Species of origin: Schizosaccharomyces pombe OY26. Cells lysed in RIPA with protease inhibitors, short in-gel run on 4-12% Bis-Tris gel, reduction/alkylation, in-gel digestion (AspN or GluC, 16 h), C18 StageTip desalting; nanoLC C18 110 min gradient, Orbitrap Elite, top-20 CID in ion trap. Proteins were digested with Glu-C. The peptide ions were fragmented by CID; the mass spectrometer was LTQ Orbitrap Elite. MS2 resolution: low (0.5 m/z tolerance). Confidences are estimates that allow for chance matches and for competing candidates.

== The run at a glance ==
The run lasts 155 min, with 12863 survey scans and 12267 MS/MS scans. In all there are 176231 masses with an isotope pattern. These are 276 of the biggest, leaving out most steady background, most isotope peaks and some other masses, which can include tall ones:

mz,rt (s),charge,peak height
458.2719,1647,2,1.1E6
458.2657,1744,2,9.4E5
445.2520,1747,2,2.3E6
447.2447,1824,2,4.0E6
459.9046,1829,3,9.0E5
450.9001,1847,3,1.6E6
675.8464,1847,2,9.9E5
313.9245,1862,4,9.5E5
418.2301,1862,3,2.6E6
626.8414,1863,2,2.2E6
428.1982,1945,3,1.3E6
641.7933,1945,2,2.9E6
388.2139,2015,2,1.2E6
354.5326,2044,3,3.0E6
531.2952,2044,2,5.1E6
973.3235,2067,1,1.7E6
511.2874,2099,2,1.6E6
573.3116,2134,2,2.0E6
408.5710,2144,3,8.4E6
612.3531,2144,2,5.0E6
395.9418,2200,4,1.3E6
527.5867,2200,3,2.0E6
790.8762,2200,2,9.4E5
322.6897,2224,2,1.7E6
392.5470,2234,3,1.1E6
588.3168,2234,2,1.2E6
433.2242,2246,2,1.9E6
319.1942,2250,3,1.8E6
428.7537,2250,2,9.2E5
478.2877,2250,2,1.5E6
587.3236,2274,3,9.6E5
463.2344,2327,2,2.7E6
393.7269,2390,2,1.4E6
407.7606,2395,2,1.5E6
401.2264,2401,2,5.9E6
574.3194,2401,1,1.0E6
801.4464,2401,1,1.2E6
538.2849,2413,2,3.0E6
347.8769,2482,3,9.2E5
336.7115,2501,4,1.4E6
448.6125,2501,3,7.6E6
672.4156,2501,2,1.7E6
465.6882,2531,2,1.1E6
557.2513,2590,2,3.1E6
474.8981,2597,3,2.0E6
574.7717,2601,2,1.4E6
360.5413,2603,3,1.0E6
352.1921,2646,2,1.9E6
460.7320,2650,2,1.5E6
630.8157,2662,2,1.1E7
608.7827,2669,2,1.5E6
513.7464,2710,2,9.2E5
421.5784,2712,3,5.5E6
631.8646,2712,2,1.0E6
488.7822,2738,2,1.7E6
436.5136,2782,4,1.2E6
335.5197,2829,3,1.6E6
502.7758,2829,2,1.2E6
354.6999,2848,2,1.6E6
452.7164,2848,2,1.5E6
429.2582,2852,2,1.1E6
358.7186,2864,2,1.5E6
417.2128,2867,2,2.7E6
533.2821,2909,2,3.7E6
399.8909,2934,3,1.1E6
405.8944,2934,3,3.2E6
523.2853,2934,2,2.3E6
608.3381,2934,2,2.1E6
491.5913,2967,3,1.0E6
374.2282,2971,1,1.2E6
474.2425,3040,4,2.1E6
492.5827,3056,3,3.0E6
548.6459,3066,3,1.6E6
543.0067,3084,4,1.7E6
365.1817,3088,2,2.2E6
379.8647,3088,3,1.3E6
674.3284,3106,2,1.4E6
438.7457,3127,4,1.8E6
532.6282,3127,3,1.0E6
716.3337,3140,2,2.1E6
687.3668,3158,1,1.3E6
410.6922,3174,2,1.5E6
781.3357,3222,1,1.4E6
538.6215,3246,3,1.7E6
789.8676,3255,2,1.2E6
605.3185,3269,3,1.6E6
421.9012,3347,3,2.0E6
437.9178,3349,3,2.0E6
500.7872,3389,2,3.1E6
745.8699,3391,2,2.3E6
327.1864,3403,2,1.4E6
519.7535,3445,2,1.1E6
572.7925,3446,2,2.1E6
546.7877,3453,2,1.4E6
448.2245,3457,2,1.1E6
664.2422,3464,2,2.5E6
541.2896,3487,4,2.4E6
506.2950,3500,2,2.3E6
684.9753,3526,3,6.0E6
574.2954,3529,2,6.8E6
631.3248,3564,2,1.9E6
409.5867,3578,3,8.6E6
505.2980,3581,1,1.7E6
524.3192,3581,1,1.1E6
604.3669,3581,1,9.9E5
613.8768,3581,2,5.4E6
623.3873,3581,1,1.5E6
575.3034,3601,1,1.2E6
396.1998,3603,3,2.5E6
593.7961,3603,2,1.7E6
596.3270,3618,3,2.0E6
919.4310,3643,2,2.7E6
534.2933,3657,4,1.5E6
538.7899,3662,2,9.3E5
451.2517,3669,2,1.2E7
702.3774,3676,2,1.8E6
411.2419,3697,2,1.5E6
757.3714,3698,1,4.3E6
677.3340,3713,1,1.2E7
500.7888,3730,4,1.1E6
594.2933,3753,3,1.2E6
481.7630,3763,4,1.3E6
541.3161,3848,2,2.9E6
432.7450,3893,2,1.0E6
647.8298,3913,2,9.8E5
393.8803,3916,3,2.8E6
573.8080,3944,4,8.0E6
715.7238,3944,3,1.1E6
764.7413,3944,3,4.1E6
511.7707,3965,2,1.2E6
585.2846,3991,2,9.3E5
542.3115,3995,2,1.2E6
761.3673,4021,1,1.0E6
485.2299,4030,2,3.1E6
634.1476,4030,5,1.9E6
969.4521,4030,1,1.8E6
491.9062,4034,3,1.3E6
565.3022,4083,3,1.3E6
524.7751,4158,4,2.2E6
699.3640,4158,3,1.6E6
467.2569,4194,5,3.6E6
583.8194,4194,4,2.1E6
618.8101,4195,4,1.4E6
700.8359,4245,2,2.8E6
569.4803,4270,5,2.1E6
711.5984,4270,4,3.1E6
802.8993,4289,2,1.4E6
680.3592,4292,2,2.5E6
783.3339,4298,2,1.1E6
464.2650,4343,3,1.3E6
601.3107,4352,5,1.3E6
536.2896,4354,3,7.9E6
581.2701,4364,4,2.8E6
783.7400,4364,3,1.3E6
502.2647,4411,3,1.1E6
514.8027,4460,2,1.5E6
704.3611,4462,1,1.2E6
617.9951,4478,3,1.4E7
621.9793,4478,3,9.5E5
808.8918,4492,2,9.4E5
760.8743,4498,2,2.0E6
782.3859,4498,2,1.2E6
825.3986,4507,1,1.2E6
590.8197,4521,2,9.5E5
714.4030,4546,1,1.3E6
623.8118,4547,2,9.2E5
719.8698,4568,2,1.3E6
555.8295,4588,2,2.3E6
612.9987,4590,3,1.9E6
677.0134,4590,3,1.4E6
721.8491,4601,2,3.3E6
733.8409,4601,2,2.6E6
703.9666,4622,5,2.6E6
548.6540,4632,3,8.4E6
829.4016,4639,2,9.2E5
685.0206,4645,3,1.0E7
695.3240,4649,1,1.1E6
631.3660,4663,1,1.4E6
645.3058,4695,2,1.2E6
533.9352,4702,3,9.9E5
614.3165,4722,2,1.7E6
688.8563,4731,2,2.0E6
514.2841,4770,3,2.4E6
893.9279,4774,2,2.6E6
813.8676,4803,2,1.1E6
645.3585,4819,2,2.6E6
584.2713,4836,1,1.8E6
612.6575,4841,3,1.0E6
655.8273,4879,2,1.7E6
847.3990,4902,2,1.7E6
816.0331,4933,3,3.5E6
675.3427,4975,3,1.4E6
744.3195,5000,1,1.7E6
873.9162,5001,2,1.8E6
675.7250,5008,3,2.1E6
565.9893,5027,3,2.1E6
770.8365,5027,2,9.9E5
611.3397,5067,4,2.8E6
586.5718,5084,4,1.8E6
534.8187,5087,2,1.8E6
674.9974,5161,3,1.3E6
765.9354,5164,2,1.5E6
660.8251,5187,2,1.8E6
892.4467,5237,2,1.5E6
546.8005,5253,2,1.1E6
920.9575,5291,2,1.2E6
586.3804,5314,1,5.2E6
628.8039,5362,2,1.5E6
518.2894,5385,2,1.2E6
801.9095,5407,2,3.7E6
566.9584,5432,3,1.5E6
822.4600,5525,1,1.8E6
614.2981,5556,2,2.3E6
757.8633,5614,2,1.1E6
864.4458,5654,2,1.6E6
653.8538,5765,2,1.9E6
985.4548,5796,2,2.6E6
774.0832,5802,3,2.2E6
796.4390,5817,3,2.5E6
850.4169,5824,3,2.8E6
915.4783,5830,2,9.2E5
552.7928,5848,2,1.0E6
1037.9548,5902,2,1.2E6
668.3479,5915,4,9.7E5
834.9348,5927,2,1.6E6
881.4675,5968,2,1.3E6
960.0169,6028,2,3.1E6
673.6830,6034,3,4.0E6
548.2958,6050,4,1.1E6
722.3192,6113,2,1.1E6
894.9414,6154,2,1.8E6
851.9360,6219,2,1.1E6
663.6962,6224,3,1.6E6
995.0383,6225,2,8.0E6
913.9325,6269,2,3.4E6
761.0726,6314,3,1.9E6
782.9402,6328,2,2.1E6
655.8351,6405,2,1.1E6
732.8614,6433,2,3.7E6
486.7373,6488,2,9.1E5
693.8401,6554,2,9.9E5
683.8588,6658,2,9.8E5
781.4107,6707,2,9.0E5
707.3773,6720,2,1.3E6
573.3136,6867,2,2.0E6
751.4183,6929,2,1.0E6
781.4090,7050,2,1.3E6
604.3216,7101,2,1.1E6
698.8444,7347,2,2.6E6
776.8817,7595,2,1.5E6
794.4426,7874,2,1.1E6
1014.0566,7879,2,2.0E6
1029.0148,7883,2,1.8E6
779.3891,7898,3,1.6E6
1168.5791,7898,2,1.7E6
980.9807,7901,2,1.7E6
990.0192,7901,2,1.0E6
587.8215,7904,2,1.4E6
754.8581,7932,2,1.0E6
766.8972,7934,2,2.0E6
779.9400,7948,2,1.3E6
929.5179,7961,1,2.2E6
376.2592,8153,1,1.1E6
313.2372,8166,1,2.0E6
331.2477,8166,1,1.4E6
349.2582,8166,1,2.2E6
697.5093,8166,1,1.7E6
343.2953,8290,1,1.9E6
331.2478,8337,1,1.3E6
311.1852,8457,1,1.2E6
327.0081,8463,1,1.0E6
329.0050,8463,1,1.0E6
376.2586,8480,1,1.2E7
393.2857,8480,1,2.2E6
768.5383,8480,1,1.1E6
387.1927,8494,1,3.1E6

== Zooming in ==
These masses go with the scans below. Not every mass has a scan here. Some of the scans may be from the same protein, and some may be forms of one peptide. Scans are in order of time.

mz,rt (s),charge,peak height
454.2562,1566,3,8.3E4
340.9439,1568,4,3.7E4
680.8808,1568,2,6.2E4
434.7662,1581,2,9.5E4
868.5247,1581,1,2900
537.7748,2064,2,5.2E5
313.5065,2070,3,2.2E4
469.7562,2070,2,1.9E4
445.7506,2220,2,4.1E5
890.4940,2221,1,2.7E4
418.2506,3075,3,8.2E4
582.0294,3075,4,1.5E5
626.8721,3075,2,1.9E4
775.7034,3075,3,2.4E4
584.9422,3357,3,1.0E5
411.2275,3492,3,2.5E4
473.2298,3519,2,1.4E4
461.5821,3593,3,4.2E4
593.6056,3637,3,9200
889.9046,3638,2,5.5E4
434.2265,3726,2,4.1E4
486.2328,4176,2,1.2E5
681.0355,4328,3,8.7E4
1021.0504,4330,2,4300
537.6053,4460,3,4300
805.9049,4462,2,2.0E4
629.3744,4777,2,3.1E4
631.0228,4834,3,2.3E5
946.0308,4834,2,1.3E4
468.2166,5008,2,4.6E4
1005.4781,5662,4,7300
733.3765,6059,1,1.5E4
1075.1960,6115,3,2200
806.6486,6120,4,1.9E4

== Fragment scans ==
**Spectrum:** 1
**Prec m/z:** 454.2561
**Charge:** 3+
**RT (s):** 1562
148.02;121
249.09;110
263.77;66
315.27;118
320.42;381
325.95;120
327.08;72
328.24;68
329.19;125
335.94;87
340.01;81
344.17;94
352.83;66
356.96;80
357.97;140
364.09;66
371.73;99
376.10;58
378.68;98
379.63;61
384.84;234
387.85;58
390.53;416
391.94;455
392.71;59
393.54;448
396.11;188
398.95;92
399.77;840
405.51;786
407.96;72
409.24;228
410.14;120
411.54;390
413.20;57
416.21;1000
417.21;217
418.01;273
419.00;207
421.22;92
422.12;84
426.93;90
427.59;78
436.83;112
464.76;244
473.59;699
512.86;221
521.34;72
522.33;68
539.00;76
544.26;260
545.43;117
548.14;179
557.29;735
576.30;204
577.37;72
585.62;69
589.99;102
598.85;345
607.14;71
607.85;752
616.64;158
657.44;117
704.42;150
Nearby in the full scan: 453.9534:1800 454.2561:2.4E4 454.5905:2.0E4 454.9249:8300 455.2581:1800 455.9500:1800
Hits:
1) RSGDKLKKQATE, probability 99%
Protein: Reticulon-like protein 1 (rtn1, P53694)
Ions assigned:
ion	m/z
b4+	416.21
b11+++	405.51
b11++	607.85
b10++	557.29
y8++	473.59
b7++	393.54
b5+	544.26
y7++	409.24
b4+ M+1	417.21
y5+	576.30
y6+	704.42
b6++	329.19
y1+	148.02
b6+	657.44
b5+ M+1	545.43
y2+	249.09
b9++	521.34
y5+ M+1	577.37
y6++	352.83

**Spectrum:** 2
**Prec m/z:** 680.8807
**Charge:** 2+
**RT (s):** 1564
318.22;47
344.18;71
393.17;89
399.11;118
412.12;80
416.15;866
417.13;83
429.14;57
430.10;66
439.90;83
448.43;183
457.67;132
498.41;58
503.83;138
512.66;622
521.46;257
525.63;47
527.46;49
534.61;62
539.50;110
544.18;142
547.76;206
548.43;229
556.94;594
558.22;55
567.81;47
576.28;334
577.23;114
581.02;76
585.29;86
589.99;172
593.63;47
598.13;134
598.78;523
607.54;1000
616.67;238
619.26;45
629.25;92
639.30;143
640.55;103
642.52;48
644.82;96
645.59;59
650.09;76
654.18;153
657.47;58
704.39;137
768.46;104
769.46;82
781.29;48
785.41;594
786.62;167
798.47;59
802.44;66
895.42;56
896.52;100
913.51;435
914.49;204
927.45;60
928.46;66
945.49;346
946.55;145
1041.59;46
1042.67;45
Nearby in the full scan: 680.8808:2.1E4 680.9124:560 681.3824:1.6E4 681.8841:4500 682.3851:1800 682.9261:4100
The same neutral mass as scan 1, at another charge and at about the same time. The peaks in common include that scan's b5+, b6+, b7++, b9++, b10++, b11++, y5+ and y6+.
Hits:
1) RSGDKLKKQATE, probability 99%
Protein: Reticulon-like protein 1 (rtn1, P53694)
Ions assigned:
ion	m/z
b11++	607.54
b4+	416.15
b10++	556.94
b7+	785.41
b8+	913.51
y8+	945.49
y5+	576.28
b9++	521.46
b8+ M+1	914.49
y8+ M+1	946.55
b6-H2O+	639.30
b5+	544.18
y6+	704.39
b4-NH3+	399.11
y5+ M+1	577.23
b7-NH3+	768.46
b8-NH3+	896.52
b7++	393.17
b4+ M+1	417.13
y4-H2O+	430.10
y8-NH3+	928.46
y8-H2O+	927.45
b6+	657.47
b8-H2O+	895.42
y5-H2O+	558.22
b9+	1041.59

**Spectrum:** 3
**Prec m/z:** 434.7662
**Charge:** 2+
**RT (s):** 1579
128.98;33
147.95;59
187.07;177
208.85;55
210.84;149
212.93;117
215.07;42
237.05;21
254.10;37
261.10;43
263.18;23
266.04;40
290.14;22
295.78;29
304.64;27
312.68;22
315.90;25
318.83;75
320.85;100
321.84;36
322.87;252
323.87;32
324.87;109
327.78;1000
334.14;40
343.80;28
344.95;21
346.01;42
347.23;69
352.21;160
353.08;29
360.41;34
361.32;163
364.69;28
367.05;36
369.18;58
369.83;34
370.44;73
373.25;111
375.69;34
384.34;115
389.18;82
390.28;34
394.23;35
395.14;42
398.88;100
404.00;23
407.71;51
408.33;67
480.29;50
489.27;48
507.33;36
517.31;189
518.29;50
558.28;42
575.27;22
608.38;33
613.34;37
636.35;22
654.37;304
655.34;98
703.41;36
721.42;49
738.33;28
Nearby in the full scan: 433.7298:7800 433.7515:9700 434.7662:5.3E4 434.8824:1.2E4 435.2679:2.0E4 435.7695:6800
Hits:
1) TLHKKIE, probability 99%
Protein: V-type proton ATPase catalytic subunit A (vma1, P31406)
Ions assigned:
ion	m/z
y5++	327.78
y5+	654.37
y4+	517.31
a2+	187.07
b6++	361.32
b3+	352.21
y6++	384.34
y5+ M+1	655.34
y3+	389.18
y1+	147.95
y4+ M+1	518.29
b4+	480.29
b6+	721.42
y2+	261.10
b2+	215.07
b3-H2O+	334.14
b6-H2O+	703.41
b5+	608.38
b3+ M+1	353.08
y5-H2O+	636.35

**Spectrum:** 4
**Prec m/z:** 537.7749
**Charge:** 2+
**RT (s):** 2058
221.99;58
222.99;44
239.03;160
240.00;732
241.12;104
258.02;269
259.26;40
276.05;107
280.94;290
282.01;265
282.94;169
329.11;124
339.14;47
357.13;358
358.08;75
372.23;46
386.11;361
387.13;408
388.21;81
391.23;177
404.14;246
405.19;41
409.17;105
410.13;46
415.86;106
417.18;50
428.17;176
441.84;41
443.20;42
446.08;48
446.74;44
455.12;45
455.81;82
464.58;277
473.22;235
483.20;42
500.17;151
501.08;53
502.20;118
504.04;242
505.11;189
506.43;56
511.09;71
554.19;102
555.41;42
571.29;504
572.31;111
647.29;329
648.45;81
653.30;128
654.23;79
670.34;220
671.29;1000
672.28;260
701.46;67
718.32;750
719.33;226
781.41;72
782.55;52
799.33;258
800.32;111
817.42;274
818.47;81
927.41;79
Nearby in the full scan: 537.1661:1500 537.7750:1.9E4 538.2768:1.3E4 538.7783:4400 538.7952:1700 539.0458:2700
Hits:
1) [+42.0106]-SQVAKDQKE, probability 99%
Protein: Small ribosomal subunit protein uS10 (rps20, O74893)
Ions assigned:
ion	m/z
b6+	671.29
y6+	718.32
b2-H2O+	240.00
y3-NH3+	387.13
b3+	357.13
y5+	647.29
y7+	817.42
b2+	258.02
b6+ M+1	672.28
b7+	799.33
y3+	404.14
y8++	473.22
y6+ M+1	719.33
b4+	428.17
b6-H2O+	653.30
a3+	329.11
y4-NH3+	502.20
b7+ M+1	800.32
y2+	276.05
y7++	409.17
y3-NH3+ M+1	388.21
y7+ M+1	818.47
y5+ M+1	648.45
b3+ M+1	358.08
b7-H2O+	781.41
b3-H2O+	339.14
y3+ M+1	405.19

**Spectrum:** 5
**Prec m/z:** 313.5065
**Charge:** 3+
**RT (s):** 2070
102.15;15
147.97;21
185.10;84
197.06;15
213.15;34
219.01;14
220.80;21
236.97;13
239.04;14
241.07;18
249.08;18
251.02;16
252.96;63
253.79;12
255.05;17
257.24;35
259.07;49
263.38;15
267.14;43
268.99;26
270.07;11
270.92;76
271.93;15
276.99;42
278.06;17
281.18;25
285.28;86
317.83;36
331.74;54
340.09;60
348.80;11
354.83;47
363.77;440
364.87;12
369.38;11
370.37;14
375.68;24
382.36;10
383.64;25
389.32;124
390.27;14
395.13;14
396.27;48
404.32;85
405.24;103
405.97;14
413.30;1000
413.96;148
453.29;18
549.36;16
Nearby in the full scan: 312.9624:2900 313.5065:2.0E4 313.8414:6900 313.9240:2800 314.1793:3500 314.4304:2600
Hits:
1) LVRVGHEE, probability 99%
Protein: V-type proton ATPase catalytic subunit A (vma1, P31406)
Ions assigned:
ion	m/z
y7++	413.30
y6++	363.77
y3+	413.96
y5++	285.28
y7-H2O++	404.32
a2+ or b3++	185.10
b6++	331.74
y2+	276.99
b2+	213.15
y1+	147.97

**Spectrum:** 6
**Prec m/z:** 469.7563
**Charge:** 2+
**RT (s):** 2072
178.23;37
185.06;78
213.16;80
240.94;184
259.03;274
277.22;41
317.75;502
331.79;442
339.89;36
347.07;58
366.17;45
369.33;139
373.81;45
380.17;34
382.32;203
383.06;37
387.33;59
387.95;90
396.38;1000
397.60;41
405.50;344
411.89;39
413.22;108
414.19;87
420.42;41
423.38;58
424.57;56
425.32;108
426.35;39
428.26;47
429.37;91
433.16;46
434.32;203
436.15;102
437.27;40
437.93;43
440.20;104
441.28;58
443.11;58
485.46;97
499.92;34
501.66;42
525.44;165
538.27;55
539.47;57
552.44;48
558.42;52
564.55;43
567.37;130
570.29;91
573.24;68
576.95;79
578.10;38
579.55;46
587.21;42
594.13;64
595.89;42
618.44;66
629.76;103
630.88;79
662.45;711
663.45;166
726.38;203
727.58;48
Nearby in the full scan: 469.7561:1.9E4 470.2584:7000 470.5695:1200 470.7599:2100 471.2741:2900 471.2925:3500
The same neutral mass as scan 5, in a different charge state and at about the same time. Shared peaks include that scan's b2+, b6++, y2+, y3+ and y7++.
Hits:
1) LVRVGHEE, probability 99%
Protein: V-type proton ATPase catalytic subunit A (vma1, P31406)
Ions assigned:
ion	m/z
b7++	396.38
b6+	662.45
b6++	331.79
y2-H2O+	259.03
y6+	726.38
b6+ M+1	663.45
b5+	525.44
b3+	369.33
y7++	413.22
y5+	570.29
y3+	414.19
b2+	213.16
y6+ M+1	727.58
y2+	277.22

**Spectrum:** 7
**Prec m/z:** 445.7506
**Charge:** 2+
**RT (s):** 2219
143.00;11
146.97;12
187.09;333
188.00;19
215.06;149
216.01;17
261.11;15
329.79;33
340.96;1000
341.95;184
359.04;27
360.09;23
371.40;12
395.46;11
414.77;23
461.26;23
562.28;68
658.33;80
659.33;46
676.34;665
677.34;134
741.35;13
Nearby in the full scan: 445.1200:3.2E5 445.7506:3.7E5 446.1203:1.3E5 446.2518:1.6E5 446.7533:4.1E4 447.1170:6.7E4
Hits:
1) TINTTVNK, probability 99%
Protein: Reticulon-like protein 1 (rtn1, P53694)
Ions assigned:
ion	m/z
y6+	676.34
a2+	187.09
b2+	215.06
y6+ M+1	677.34
y6-H2O+	658.33
y5+	562.28
y6-H2O++	329.79
y4+	461.26
y2+	261.11

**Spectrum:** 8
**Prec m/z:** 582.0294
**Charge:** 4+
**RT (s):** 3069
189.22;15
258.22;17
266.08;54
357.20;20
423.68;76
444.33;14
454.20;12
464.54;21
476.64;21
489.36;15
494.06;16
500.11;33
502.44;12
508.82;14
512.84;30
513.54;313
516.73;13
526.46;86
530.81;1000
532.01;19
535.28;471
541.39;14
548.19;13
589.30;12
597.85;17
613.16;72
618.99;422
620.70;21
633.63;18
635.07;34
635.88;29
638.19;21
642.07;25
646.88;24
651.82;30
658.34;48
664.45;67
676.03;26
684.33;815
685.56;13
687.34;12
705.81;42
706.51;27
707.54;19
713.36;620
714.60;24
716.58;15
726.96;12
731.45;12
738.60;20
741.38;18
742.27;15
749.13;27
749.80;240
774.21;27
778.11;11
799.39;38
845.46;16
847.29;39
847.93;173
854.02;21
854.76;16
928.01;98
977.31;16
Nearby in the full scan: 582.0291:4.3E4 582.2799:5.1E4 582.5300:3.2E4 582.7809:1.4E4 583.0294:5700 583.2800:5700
Hits:
1) TSSPVC[+57.0215]PVSGAHGGADKKC[+57.0215]PALE, probability 98%
Protein: Reticulon-like protein 1 (rtn1, P53694)
Ions assigned:
ion	m/z
y20+++	684.33
y21+++	713.36
y18+++ or b13++	618.99
b11-H2O++	513.54
y15++	749.80
y14++	705.81
y12++	642.07

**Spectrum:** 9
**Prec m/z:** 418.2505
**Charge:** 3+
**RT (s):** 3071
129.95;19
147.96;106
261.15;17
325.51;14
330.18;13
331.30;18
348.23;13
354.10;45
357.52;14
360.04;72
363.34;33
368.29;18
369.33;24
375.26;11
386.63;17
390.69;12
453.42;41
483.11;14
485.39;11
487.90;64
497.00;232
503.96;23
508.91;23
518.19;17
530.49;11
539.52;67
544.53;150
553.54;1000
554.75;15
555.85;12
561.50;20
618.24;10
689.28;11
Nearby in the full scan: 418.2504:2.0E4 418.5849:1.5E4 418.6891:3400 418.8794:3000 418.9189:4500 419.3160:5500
Hits:
1) RSIKHLVASLE, probability 99%
Protein: Reticulon-like protein 1 (rtn1, P53694)
Ions assigned:
ion	m/z
b10++	553.54
b9++	497.00
b10-H2O++	544.53
y1+	147.96
b9-H2O++	487.90
b8++	453.42
b10+++	369.33

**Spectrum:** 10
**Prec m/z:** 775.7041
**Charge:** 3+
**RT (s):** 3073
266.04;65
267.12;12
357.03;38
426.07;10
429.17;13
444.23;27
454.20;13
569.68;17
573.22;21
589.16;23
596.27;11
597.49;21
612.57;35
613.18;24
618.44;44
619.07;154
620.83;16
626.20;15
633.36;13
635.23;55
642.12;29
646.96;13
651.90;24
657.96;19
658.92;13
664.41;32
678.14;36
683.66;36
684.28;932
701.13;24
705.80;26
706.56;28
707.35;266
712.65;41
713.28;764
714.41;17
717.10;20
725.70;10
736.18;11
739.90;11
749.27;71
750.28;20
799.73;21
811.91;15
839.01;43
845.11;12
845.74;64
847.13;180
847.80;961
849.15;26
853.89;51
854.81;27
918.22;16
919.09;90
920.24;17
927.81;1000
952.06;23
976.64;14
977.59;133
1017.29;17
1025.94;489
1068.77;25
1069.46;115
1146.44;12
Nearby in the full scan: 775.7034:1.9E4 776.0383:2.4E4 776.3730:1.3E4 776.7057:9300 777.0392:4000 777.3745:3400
Same neutral mass as scan 8, at another charge and at about the same time. Shared peaks include scan 8's y12++, y14++, y20+++ and y21+++.
Hits:
1) TSSPVC[+57.0215]PVSGAHGGADKKC[+57.0215]PALE, probability 99%
Protein: Reticulon-like protein 1 (rtn1, P53694)
Ions assigned:
ion	m/z
y18++	927.81
y17++	847.80
y20+++	684.28
y21+++	713.28
y20++	1025.94
y21-H2O+++ or y21-NH3+++	707.35
y18+++ or b13++	619.07
y21++	1069.46
y15++	749.27
y12++	642.12
a5+	444.23
y14++	705.80
y5+	589.16
y11++	573.22

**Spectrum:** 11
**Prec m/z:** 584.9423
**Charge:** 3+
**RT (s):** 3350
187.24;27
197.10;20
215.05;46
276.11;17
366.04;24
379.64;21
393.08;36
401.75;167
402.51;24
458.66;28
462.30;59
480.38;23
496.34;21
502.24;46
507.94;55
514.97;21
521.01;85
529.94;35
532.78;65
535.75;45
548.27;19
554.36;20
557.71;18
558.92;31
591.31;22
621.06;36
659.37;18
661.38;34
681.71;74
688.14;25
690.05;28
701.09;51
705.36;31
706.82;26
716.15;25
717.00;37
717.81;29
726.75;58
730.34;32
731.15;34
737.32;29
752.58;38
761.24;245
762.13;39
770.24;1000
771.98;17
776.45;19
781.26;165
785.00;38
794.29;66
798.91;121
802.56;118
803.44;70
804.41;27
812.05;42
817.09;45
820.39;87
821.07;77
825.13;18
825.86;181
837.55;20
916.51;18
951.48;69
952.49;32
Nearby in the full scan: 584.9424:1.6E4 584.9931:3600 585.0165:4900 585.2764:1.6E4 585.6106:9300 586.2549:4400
Hits:
1) LTSMKFENPNEGEKE, probability 99%
Protein: V-type proton ATPase catalytic subunit A (vma1, P31406)
Ions assigned:
ion	m/z
y13++	770.24
y13-H2O++ or y13-NH3++	761.24
y7++	401.75
y7+	802.56
y14++	820.39
b8+	951.48
y4+	462.30
b2+	215.05
b8+ M+1	952.49
y6+	705.36
a2+	187.24
y5+	591.31
b7+	837.55
y8+	916.51

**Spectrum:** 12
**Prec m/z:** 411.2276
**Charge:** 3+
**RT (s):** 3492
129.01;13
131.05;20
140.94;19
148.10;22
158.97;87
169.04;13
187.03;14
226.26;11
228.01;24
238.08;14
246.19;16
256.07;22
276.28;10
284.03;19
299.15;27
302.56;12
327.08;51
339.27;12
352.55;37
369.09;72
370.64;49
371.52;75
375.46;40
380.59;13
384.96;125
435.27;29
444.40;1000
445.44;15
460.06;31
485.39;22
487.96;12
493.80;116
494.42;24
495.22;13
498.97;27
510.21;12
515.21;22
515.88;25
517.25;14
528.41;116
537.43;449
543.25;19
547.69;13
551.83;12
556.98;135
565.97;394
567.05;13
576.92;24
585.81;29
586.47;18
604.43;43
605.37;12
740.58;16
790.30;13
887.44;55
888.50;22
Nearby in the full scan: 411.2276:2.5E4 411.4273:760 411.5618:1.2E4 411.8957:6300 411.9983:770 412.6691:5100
Hits:
1) TGSVPWSKIKE, probability 99%
Protein: V-type proton ATPase catalytic subunit A (vma1, P31406)
Ions assigned:
ion	m/z
y7++	444.40
y9++	537.43
y10++	565.97
y10-H2O++	556.98
y8++	493.80
y9-H2O++	528.41
y7+	887.44
b4-H2O+	327.08
y5+	604.43
y7-H2O++	435.27
b3-H2O+	228.01
y7+ M+1	888.50
y1+	148.10
y5+ M+1	605.37

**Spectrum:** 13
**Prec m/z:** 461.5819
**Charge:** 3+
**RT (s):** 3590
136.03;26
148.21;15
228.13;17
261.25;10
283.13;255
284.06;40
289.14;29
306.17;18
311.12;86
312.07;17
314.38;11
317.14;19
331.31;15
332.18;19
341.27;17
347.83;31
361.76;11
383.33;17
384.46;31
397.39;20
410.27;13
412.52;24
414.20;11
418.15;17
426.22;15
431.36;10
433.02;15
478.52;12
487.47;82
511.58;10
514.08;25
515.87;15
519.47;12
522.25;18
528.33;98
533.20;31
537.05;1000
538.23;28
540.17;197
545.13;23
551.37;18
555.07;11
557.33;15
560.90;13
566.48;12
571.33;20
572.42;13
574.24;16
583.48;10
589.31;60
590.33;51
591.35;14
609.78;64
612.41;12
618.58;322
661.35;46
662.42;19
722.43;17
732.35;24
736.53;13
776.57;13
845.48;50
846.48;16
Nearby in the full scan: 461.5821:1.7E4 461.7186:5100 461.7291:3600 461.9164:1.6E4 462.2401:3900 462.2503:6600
Hits:
1) FYVKLAAEKNAE, probability 99%
Protein: Cytochrome c oxidase subunit 9, mitochondrial (cox9, O94705)
Ions assigned:
ion	m/z
y10++	537.05
y11++ or b11++	618.58
a2+	283.13
b2+	311.12
y9++	487.47
y8+	845.48
y6+	661.35
imm(Y)	136.03
y7+	732.35
b7++	397.39
y6+ M+1	662.42
y8+ M+1	846.48

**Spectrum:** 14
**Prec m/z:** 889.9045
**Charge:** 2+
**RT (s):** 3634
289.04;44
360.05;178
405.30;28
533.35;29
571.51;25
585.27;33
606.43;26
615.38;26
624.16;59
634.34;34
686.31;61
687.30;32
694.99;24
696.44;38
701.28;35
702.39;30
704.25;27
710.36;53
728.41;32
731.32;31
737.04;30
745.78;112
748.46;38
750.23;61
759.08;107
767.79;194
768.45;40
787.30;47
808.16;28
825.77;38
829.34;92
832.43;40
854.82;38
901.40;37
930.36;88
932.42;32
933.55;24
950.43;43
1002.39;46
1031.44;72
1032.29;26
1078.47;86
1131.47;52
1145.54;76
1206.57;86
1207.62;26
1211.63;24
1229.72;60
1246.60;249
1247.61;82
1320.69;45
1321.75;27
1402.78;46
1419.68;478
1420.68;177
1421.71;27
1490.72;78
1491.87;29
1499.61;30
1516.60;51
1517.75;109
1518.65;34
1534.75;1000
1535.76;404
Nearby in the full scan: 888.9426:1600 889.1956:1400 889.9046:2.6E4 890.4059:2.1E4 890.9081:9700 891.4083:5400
Hits:
1) AGC[+57.0215]PFTNTTKQNVDPE, probability 99%
Protein: Reticulon-like protein 1 (rtn1, P53694)
Ions assigned:
ion	m/z
b14+	1534.75
b13+	1419.68
b14+ M+1	1535.76
y11+	1246.60
b14++	767.79
y3+	360.05
b13+ M+1	1420.68
y13++	745.78
b14-NH3+	1517.75
b14-H2O++	759.08
y7+	829.34
y8+	930.36
b10+	1078.47
b11+	1206.57
y11+ M+1	1247.61
y13+	1490.72
y10+	1145.54
y9+	1031.44
b14-H2O+	1516.60
b13-NH3+	1402.78
b12+	1320.69
b3+	289.04
b9+	950.43
b8-NH3+	832.43
y6+	701.28
b14-NH3+ M+1	1518.65
b6+	634.34
b9-H2O+	932.42
b7-NH3+	731.32
y13+ M+1	1491.87
b5+	533.35
b12+ M+1	1321.75
b11+ M+1	1207.62
y9+ M+1	1032.29
b9-H2O+ M+1	933.55

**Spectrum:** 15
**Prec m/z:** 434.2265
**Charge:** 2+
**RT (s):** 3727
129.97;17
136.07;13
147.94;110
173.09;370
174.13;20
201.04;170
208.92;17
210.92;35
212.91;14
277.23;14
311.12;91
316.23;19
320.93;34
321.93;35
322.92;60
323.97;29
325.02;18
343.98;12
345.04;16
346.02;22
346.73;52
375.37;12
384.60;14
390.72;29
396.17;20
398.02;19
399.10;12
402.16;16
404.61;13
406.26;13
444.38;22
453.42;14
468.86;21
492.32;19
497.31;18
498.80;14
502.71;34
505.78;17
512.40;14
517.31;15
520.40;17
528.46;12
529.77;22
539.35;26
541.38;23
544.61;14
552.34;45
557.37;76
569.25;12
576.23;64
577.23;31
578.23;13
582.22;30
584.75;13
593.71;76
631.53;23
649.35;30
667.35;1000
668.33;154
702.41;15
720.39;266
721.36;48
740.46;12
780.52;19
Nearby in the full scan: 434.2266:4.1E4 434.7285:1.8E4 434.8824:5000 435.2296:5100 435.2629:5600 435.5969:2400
Hits:
1) SLDKLYE, probability 90%
Ions assigned:
ion	m/z
y5+	667.35
a2+	173.09
b6+	720.39
b2+	201.04
y5+ M+1	668.33
y1+	147.94
y2+	311.12
b5+	557.37
b6+ M+1	721.36
y4+	552.34
y5-H2O+	649.35
y6++	390.72
b5-H2O+	539.35
b4+	444.38

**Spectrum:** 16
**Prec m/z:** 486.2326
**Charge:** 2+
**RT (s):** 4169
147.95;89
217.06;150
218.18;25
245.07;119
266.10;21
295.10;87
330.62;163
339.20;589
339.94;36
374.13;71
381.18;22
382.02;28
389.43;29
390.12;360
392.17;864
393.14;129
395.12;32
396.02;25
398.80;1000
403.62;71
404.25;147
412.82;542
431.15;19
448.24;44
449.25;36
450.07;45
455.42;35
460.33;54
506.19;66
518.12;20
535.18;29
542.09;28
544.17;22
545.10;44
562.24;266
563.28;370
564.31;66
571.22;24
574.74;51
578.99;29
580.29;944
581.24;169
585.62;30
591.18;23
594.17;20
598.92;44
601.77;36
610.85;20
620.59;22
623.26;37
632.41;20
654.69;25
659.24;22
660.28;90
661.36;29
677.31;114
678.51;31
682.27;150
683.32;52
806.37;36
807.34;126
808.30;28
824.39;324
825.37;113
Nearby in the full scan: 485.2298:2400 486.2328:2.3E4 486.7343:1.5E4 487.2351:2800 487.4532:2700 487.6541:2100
Hits:
1) QHSLNPFE, probability 99%
Protein: Reticulon-like protein 1 (rtn1, P53694)
Ions assigned:
ion	m/z
b5+	580.29
y3+	392.17
b6++	339.20
b7++	412.82
b5-NH3+	563.28
b7+	824.39
b5-H2O+	562.24
b5+ M+1	581.24
y3+ M+1	393.14
b7-NH3+	807.34
b6+	677.31
b6-NH3+	660.28
y1+	147.95
y2+	295.10
y3-H2O+	374.13
b5-NH3+ M+1	564.31
y4+	506.19
b4-H2O+	448.24
b7-H2O+	806.37
b6-NH3+ M+1	661.36
b7-NH3+ M+1	808.30
b6-H2O+	659.24
b2+	266.10

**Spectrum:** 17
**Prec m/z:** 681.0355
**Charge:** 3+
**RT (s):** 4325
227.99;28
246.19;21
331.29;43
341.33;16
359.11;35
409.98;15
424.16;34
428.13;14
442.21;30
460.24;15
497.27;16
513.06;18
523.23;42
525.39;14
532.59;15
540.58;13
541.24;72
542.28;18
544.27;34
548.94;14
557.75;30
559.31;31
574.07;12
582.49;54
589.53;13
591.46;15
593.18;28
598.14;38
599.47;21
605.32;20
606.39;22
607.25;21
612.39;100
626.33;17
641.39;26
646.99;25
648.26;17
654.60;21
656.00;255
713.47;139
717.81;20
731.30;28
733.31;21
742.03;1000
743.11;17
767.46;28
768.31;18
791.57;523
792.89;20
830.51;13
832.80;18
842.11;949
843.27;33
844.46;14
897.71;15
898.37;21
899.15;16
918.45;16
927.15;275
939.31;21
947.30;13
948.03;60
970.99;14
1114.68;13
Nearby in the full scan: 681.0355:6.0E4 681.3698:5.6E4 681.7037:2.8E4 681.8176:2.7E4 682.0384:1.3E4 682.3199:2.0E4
Hits:
1) TSGLTVGDPVQRTGKPLSVE, probability 99%
Protein: V-type proton ATPase catalytic subunit A (vma1, P31406)
Ions assigned:
ion	m/z
y14++	742.03
y16++	842.11
y15++	791.57
y18++	927.15
y12++	656.00
y13++	713.47
y18-H2O+++	612.39
b6-H2O+	541.24
b4+	359.11
y5+	544.27
b6+	559.31
b5-H2O+	442.21
y10++	557.75
b8+	731.30
b3-H2O+	227.99
b12++	606.39
b3+	246.19
b6-H2O+ M+1	542.28

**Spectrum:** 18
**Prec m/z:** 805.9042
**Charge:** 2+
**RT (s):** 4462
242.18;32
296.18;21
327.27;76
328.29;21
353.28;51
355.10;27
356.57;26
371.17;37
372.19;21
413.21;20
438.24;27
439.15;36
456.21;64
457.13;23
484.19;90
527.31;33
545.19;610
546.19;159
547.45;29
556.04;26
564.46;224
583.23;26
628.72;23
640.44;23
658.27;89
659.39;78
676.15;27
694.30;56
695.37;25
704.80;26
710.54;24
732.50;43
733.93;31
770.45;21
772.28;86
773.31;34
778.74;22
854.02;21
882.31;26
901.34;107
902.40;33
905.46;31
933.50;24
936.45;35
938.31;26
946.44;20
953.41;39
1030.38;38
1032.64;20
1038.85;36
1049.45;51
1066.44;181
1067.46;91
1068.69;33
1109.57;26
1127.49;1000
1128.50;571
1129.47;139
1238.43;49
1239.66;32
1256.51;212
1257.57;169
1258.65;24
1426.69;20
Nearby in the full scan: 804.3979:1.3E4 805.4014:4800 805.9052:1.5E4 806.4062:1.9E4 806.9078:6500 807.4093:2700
Hits:
1) LAGIEPEENIPRGSE, probability 99%
Protein: Pre-rRNA-processing protein esf1 (esf1, O74828)
Ions assigned:
ion	m/z
y10+	1127.49
y5+	545.19
y10+ M+1	1128.50
y10++	564.46
y11+	1256.51
b10+	1066.44
y11+ M+1	1257.57
y5+ M+1	546.19
y8+	901.34
b10+ M+1	1067.46
b5+	484.19
y6+	658.27
y7+	772.28
a4+	327.27
a5+	456.21
b10-NH3+	1049.45
y11-H2O+	1238.43
b9+	953.41
y9+	1030.38
b9-NH3+	936.45
y7+ M+1	773.31
y8+ M+1	902.40
b3+	242.18
b4+	355.10
y11++	628.72
y13+	1426.69

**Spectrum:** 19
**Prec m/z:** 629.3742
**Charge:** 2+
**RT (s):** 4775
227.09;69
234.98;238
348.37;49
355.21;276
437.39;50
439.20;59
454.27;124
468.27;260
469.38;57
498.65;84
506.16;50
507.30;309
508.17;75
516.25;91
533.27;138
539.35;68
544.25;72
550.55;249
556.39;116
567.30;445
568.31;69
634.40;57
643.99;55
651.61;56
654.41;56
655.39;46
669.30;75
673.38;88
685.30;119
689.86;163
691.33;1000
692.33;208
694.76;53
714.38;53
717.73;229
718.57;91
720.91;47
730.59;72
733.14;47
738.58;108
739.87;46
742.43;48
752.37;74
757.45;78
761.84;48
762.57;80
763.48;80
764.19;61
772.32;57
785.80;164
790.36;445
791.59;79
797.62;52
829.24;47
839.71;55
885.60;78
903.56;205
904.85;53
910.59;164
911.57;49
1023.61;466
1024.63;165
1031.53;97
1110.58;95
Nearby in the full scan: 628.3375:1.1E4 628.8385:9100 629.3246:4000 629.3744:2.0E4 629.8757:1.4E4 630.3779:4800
Hits:
1) IIQLVGKSALSE, probability 99%
Protein: V-type proton ATPase catalytic subunit A (vma1, P31406)
Ions assigned:
ion	m/z
y7+	691.33
b10+	1023.61
y8+	790.36
b5+	567.30
y10-H2O++	507.30
b3+	355.21
b4+	468.27
y2+	234.98
y7+ M+1	692.33
y9+	903.56
b10+ M+1	1024.63
b9+	910.59
y10+	1031.53
b11+	1110.58
y10++	516.25
y7-H2O+	673.38
b7+	752.37
b2+	227.09
b5+ M+1	568.31
a5+	539.35
y6+	634.40
y8-H2O+	772.32
b4+ M+1	469.38
y5+	506.16
b9+ M+1	911.57

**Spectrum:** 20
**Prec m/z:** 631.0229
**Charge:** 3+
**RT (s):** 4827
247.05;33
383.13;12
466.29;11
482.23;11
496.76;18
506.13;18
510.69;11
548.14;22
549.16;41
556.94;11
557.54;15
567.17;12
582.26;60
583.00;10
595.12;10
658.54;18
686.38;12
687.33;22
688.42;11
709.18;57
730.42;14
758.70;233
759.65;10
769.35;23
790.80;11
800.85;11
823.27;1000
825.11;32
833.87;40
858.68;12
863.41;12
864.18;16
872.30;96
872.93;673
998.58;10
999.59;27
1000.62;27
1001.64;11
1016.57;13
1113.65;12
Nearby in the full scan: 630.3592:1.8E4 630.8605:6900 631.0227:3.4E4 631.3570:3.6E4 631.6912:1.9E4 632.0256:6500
Hits:
1) IVKQITSIHIEPGVEVE, probability 90%
Protein: Small ribosomal subunit protein uS10 (rps20, O74893)
Ions assigned:
ion	m/z
b15++	823.27
b16++	872.93
b14++	758.70
b5+	582.26
b13++	709.18
b15+++	549.16
y2+	247.05

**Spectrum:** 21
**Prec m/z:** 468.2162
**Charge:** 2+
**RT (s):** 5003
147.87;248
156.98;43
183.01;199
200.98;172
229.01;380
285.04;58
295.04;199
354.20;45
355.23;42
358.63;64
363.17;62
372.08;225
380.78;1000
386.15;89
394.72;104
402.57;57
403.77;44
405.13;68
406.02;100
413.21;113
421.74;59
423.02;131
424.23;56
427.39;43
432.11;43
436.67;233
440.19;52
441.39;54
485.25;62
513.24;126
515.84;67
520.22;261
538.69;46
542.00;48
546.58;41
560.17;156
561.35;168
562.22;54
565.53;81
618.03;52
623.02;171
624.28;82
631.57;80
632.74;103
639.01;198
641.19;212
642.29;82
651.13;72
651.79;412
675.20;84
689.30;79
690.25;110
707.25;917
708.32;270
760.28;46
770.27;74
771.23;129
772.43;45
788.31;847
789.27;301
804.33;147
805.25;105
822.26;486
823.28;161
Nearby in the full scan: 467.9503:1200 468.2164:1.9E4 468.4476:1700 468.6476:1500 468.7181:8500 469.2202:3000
Hits:
1) LDFHQFE, probability 98%
Protein: Serine/threonine-protein phosphatase T (ppt1, O43049)
Ions assigned:
ion	m/z
y5+	707.25
b6+	788.31
y6+	822.26
b2+	229.01
b6+ M+1	789.27
y5+ M+1	708.32
y1+	147.87
b5+	641.19
y2+	295.04
a2+	200.98
y6+ M+1	823.28
y4+	560.17
y3+	423.02
b6-NH3+	771.23
b4+	513.24
y5-NH3+	690.25
b6++	394.72
b5+ M+1	642.29
b5-NH3+	624.28
y5-H2O+	689.30
b6-H2O+	770.27
y3-H2O+	405.13
a4+	485.25
a6+	760.28
y5++	354.20
b6-NH3+ M+1	772.43

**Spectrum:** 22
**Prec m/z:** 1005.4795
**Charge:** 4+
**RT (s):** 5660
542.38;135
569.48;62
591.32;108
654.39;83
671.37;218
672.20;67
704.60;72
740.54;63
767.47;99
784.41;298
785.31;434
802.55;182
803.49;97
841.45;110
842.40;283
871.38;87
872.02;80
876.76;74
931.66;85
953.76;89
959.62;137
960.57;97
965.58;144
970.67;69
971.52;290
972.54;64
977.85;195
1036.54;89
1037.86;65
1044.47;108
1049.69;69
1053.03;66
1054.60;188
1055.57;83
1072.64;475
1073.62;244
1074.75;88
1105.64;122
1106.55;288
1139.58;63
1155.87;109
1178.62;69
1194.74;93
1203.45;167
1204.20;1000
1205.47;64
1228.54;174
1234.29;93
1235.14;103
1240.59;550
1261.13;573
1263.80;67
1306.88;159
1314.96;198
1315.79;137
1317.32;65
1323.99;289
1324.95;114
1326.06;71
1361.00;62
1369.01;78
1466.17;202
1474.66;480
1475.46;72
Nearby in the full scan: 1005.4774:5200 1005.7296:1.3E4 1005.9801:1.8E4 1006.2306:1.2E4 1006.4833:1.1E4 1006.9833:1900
Hits:
1) LPSATSFPSALPNSENPVIQNISSSSSEPHHTSQSTPGE, probability 90%
Protein: Reticulon-like protein 1 (rtn1, P53694)
Ions assigned:
ion	m/z
y28++	1474.66
b11+	1072.64
b11+ M+1	1073.62
b11-H2O+	1054.60
y12+	1306.88
b10+	959.62
b10+ M+1	960.57
b11-H2O+ M+1	1055.57
y26++	1369.01
b7+	704.60
b22++	1139.58

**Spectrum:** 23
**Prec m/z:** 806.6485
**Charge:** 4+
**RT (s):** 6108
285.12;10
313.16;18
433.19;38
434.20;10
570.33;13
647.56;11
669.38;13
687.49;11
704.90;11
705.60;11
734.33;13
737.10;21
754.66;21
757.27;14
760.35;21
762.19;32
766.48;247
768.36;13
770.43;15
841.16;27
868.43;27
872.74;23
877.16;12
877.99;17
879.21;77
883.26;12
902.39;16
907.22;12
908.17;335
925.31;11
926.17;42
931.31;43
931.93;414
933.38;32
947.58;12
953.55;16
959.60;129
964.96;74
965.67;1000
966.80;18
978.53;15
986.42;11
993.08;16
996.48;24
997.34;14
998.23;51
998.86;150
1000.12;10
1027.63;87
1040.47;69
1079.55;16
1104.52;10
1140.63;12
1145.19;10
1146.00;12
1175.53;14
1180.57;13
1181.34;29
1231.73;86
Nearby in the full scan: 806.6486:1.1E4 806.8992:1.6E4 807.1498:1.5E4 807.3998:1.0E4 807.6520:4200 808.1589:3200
Hits:
1) SGSVTASDVAAAKSGAEDLVNTLTAHTVHPSTE, probability 99%
Protein: Reticulon-like protein 1 (rtn1, P53694)
Ions assigned:
ion	m/z
y27+++	908.17
y31+++	1027.63
y30+++	998.23
y4+	433.19
y16++	868.43
y19++	996.48
y22+++	760.35
y4+ M+1	434.20

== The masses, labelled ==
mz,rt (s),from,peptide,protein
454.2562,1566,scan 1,RSGDKLKKQATE,rtn1
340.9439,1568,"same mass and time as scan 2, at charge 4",RSGDKLKKQATE,rtn1
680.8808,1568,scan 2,RSGDKLKKQATE,rtn1
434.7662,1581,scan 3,TLHKKIE,vma1
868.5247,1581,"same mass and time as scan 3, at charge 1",TLHKKIE,vma1
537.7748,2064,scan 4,[+42.0106]-SQVAKDQKE,rps20
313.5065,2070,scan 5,LVRVGHEE,vma1
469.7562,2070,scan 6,LVRVGHEE,vma1
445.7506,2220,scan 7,TINTTVNK,rtn1
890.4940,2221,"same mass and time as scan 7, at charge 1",TINTTVNK,rtn1
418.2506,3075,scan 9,RSIKHLVASLE,rtn1
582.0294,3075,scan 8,TSSPVC[+57.0215]PVSGAHGGADKKC[+57.0215]PALE,rtn1
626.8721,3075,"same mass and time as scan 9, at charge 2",RSIKHLVASLE,rtn1
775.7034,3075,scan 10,TSSPVC[+57.0215]PVSGAHGGADKKC[+57.0215]PALE,rtn1
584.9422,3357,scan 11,LTSMKFENPNEGEKE,vma1
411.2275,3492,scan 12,TGSVPWSKIKE,vma1
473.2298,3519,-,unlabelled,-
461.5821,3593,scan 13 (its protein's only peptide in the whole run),FYVKLAAEKNAE,cox9 (rests on one peptide)
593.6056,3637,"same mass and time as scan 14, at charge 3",AGC[+57.0215]PFTNTTKQNVDPE,rtn1
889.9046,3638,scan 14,AGC[+57.0215]PFTNTTKQNVDPE,rtn1
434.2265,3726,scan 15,SLDKLYE,-
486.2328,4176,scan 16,QHSLNPFE,rtn1
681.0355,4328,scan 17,TSGLTVGDPVQRTGKPLSVE,vma1
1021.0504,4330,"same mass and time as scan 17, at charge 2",TSGLTVGDPVQRTGKPLSVE,vma1
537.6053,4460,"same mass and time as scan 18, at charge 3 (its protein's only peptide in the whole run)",LAGIEPEENIPRGSE,esf1 (rests on one peptide)
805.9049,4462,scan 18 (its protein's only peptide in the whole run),LAGIEPEENIPRGSE,esf1 (rests on one peptide)
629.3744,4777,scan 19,IIQLVGKSALSE,vma1
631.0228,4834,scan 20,IVKQITSIHIEPGVEVE,rps20
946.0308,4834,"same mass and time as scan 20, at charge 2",IVKQITSIHIEPGVEVE,rps20
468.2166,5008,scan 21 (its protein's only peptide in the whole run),LDFHQFE,ppt1 (rests on one peptide)
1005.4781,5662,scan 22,LPSATSFPSALPNSENPVIQNISSSSSEPHHTSQSTPGE,rtn1
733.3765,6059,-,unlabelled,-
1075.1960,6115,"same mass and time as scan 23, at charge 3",SGSVTASDVAAAKSGAEDLVNTLTAHTVHPSTE,rtn1
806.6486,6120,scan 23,SGSVTASDVAAAKSGAEDLVNTLTAHTVHPSTE,rtn1

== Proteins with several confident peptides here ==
- Scans 1, 2, 7, 8, 9, 10, 14, 16, 22 and 23: 8 peptides of Reticulon-like protein 1 (rtn1, P53694). These scans cover residues 4-122 and 278-308 of its 308 residues.
- Scans 3, 5, 6, 11, 12, 17 and 19: 6 peptides of V-type proton ATPase catalytic subunit A (vma1, P31406). These scans cover residues 49-56, 77-96, 500-511, 565-575, 584-598 and 605-611 of its 619 residues.
- Scans 4 and 20: 2 peptides of Small ribosomal subunit protein uS10 (rps20, O74893). These scans cover residues 2-10 and 97-113 of its 118 residues.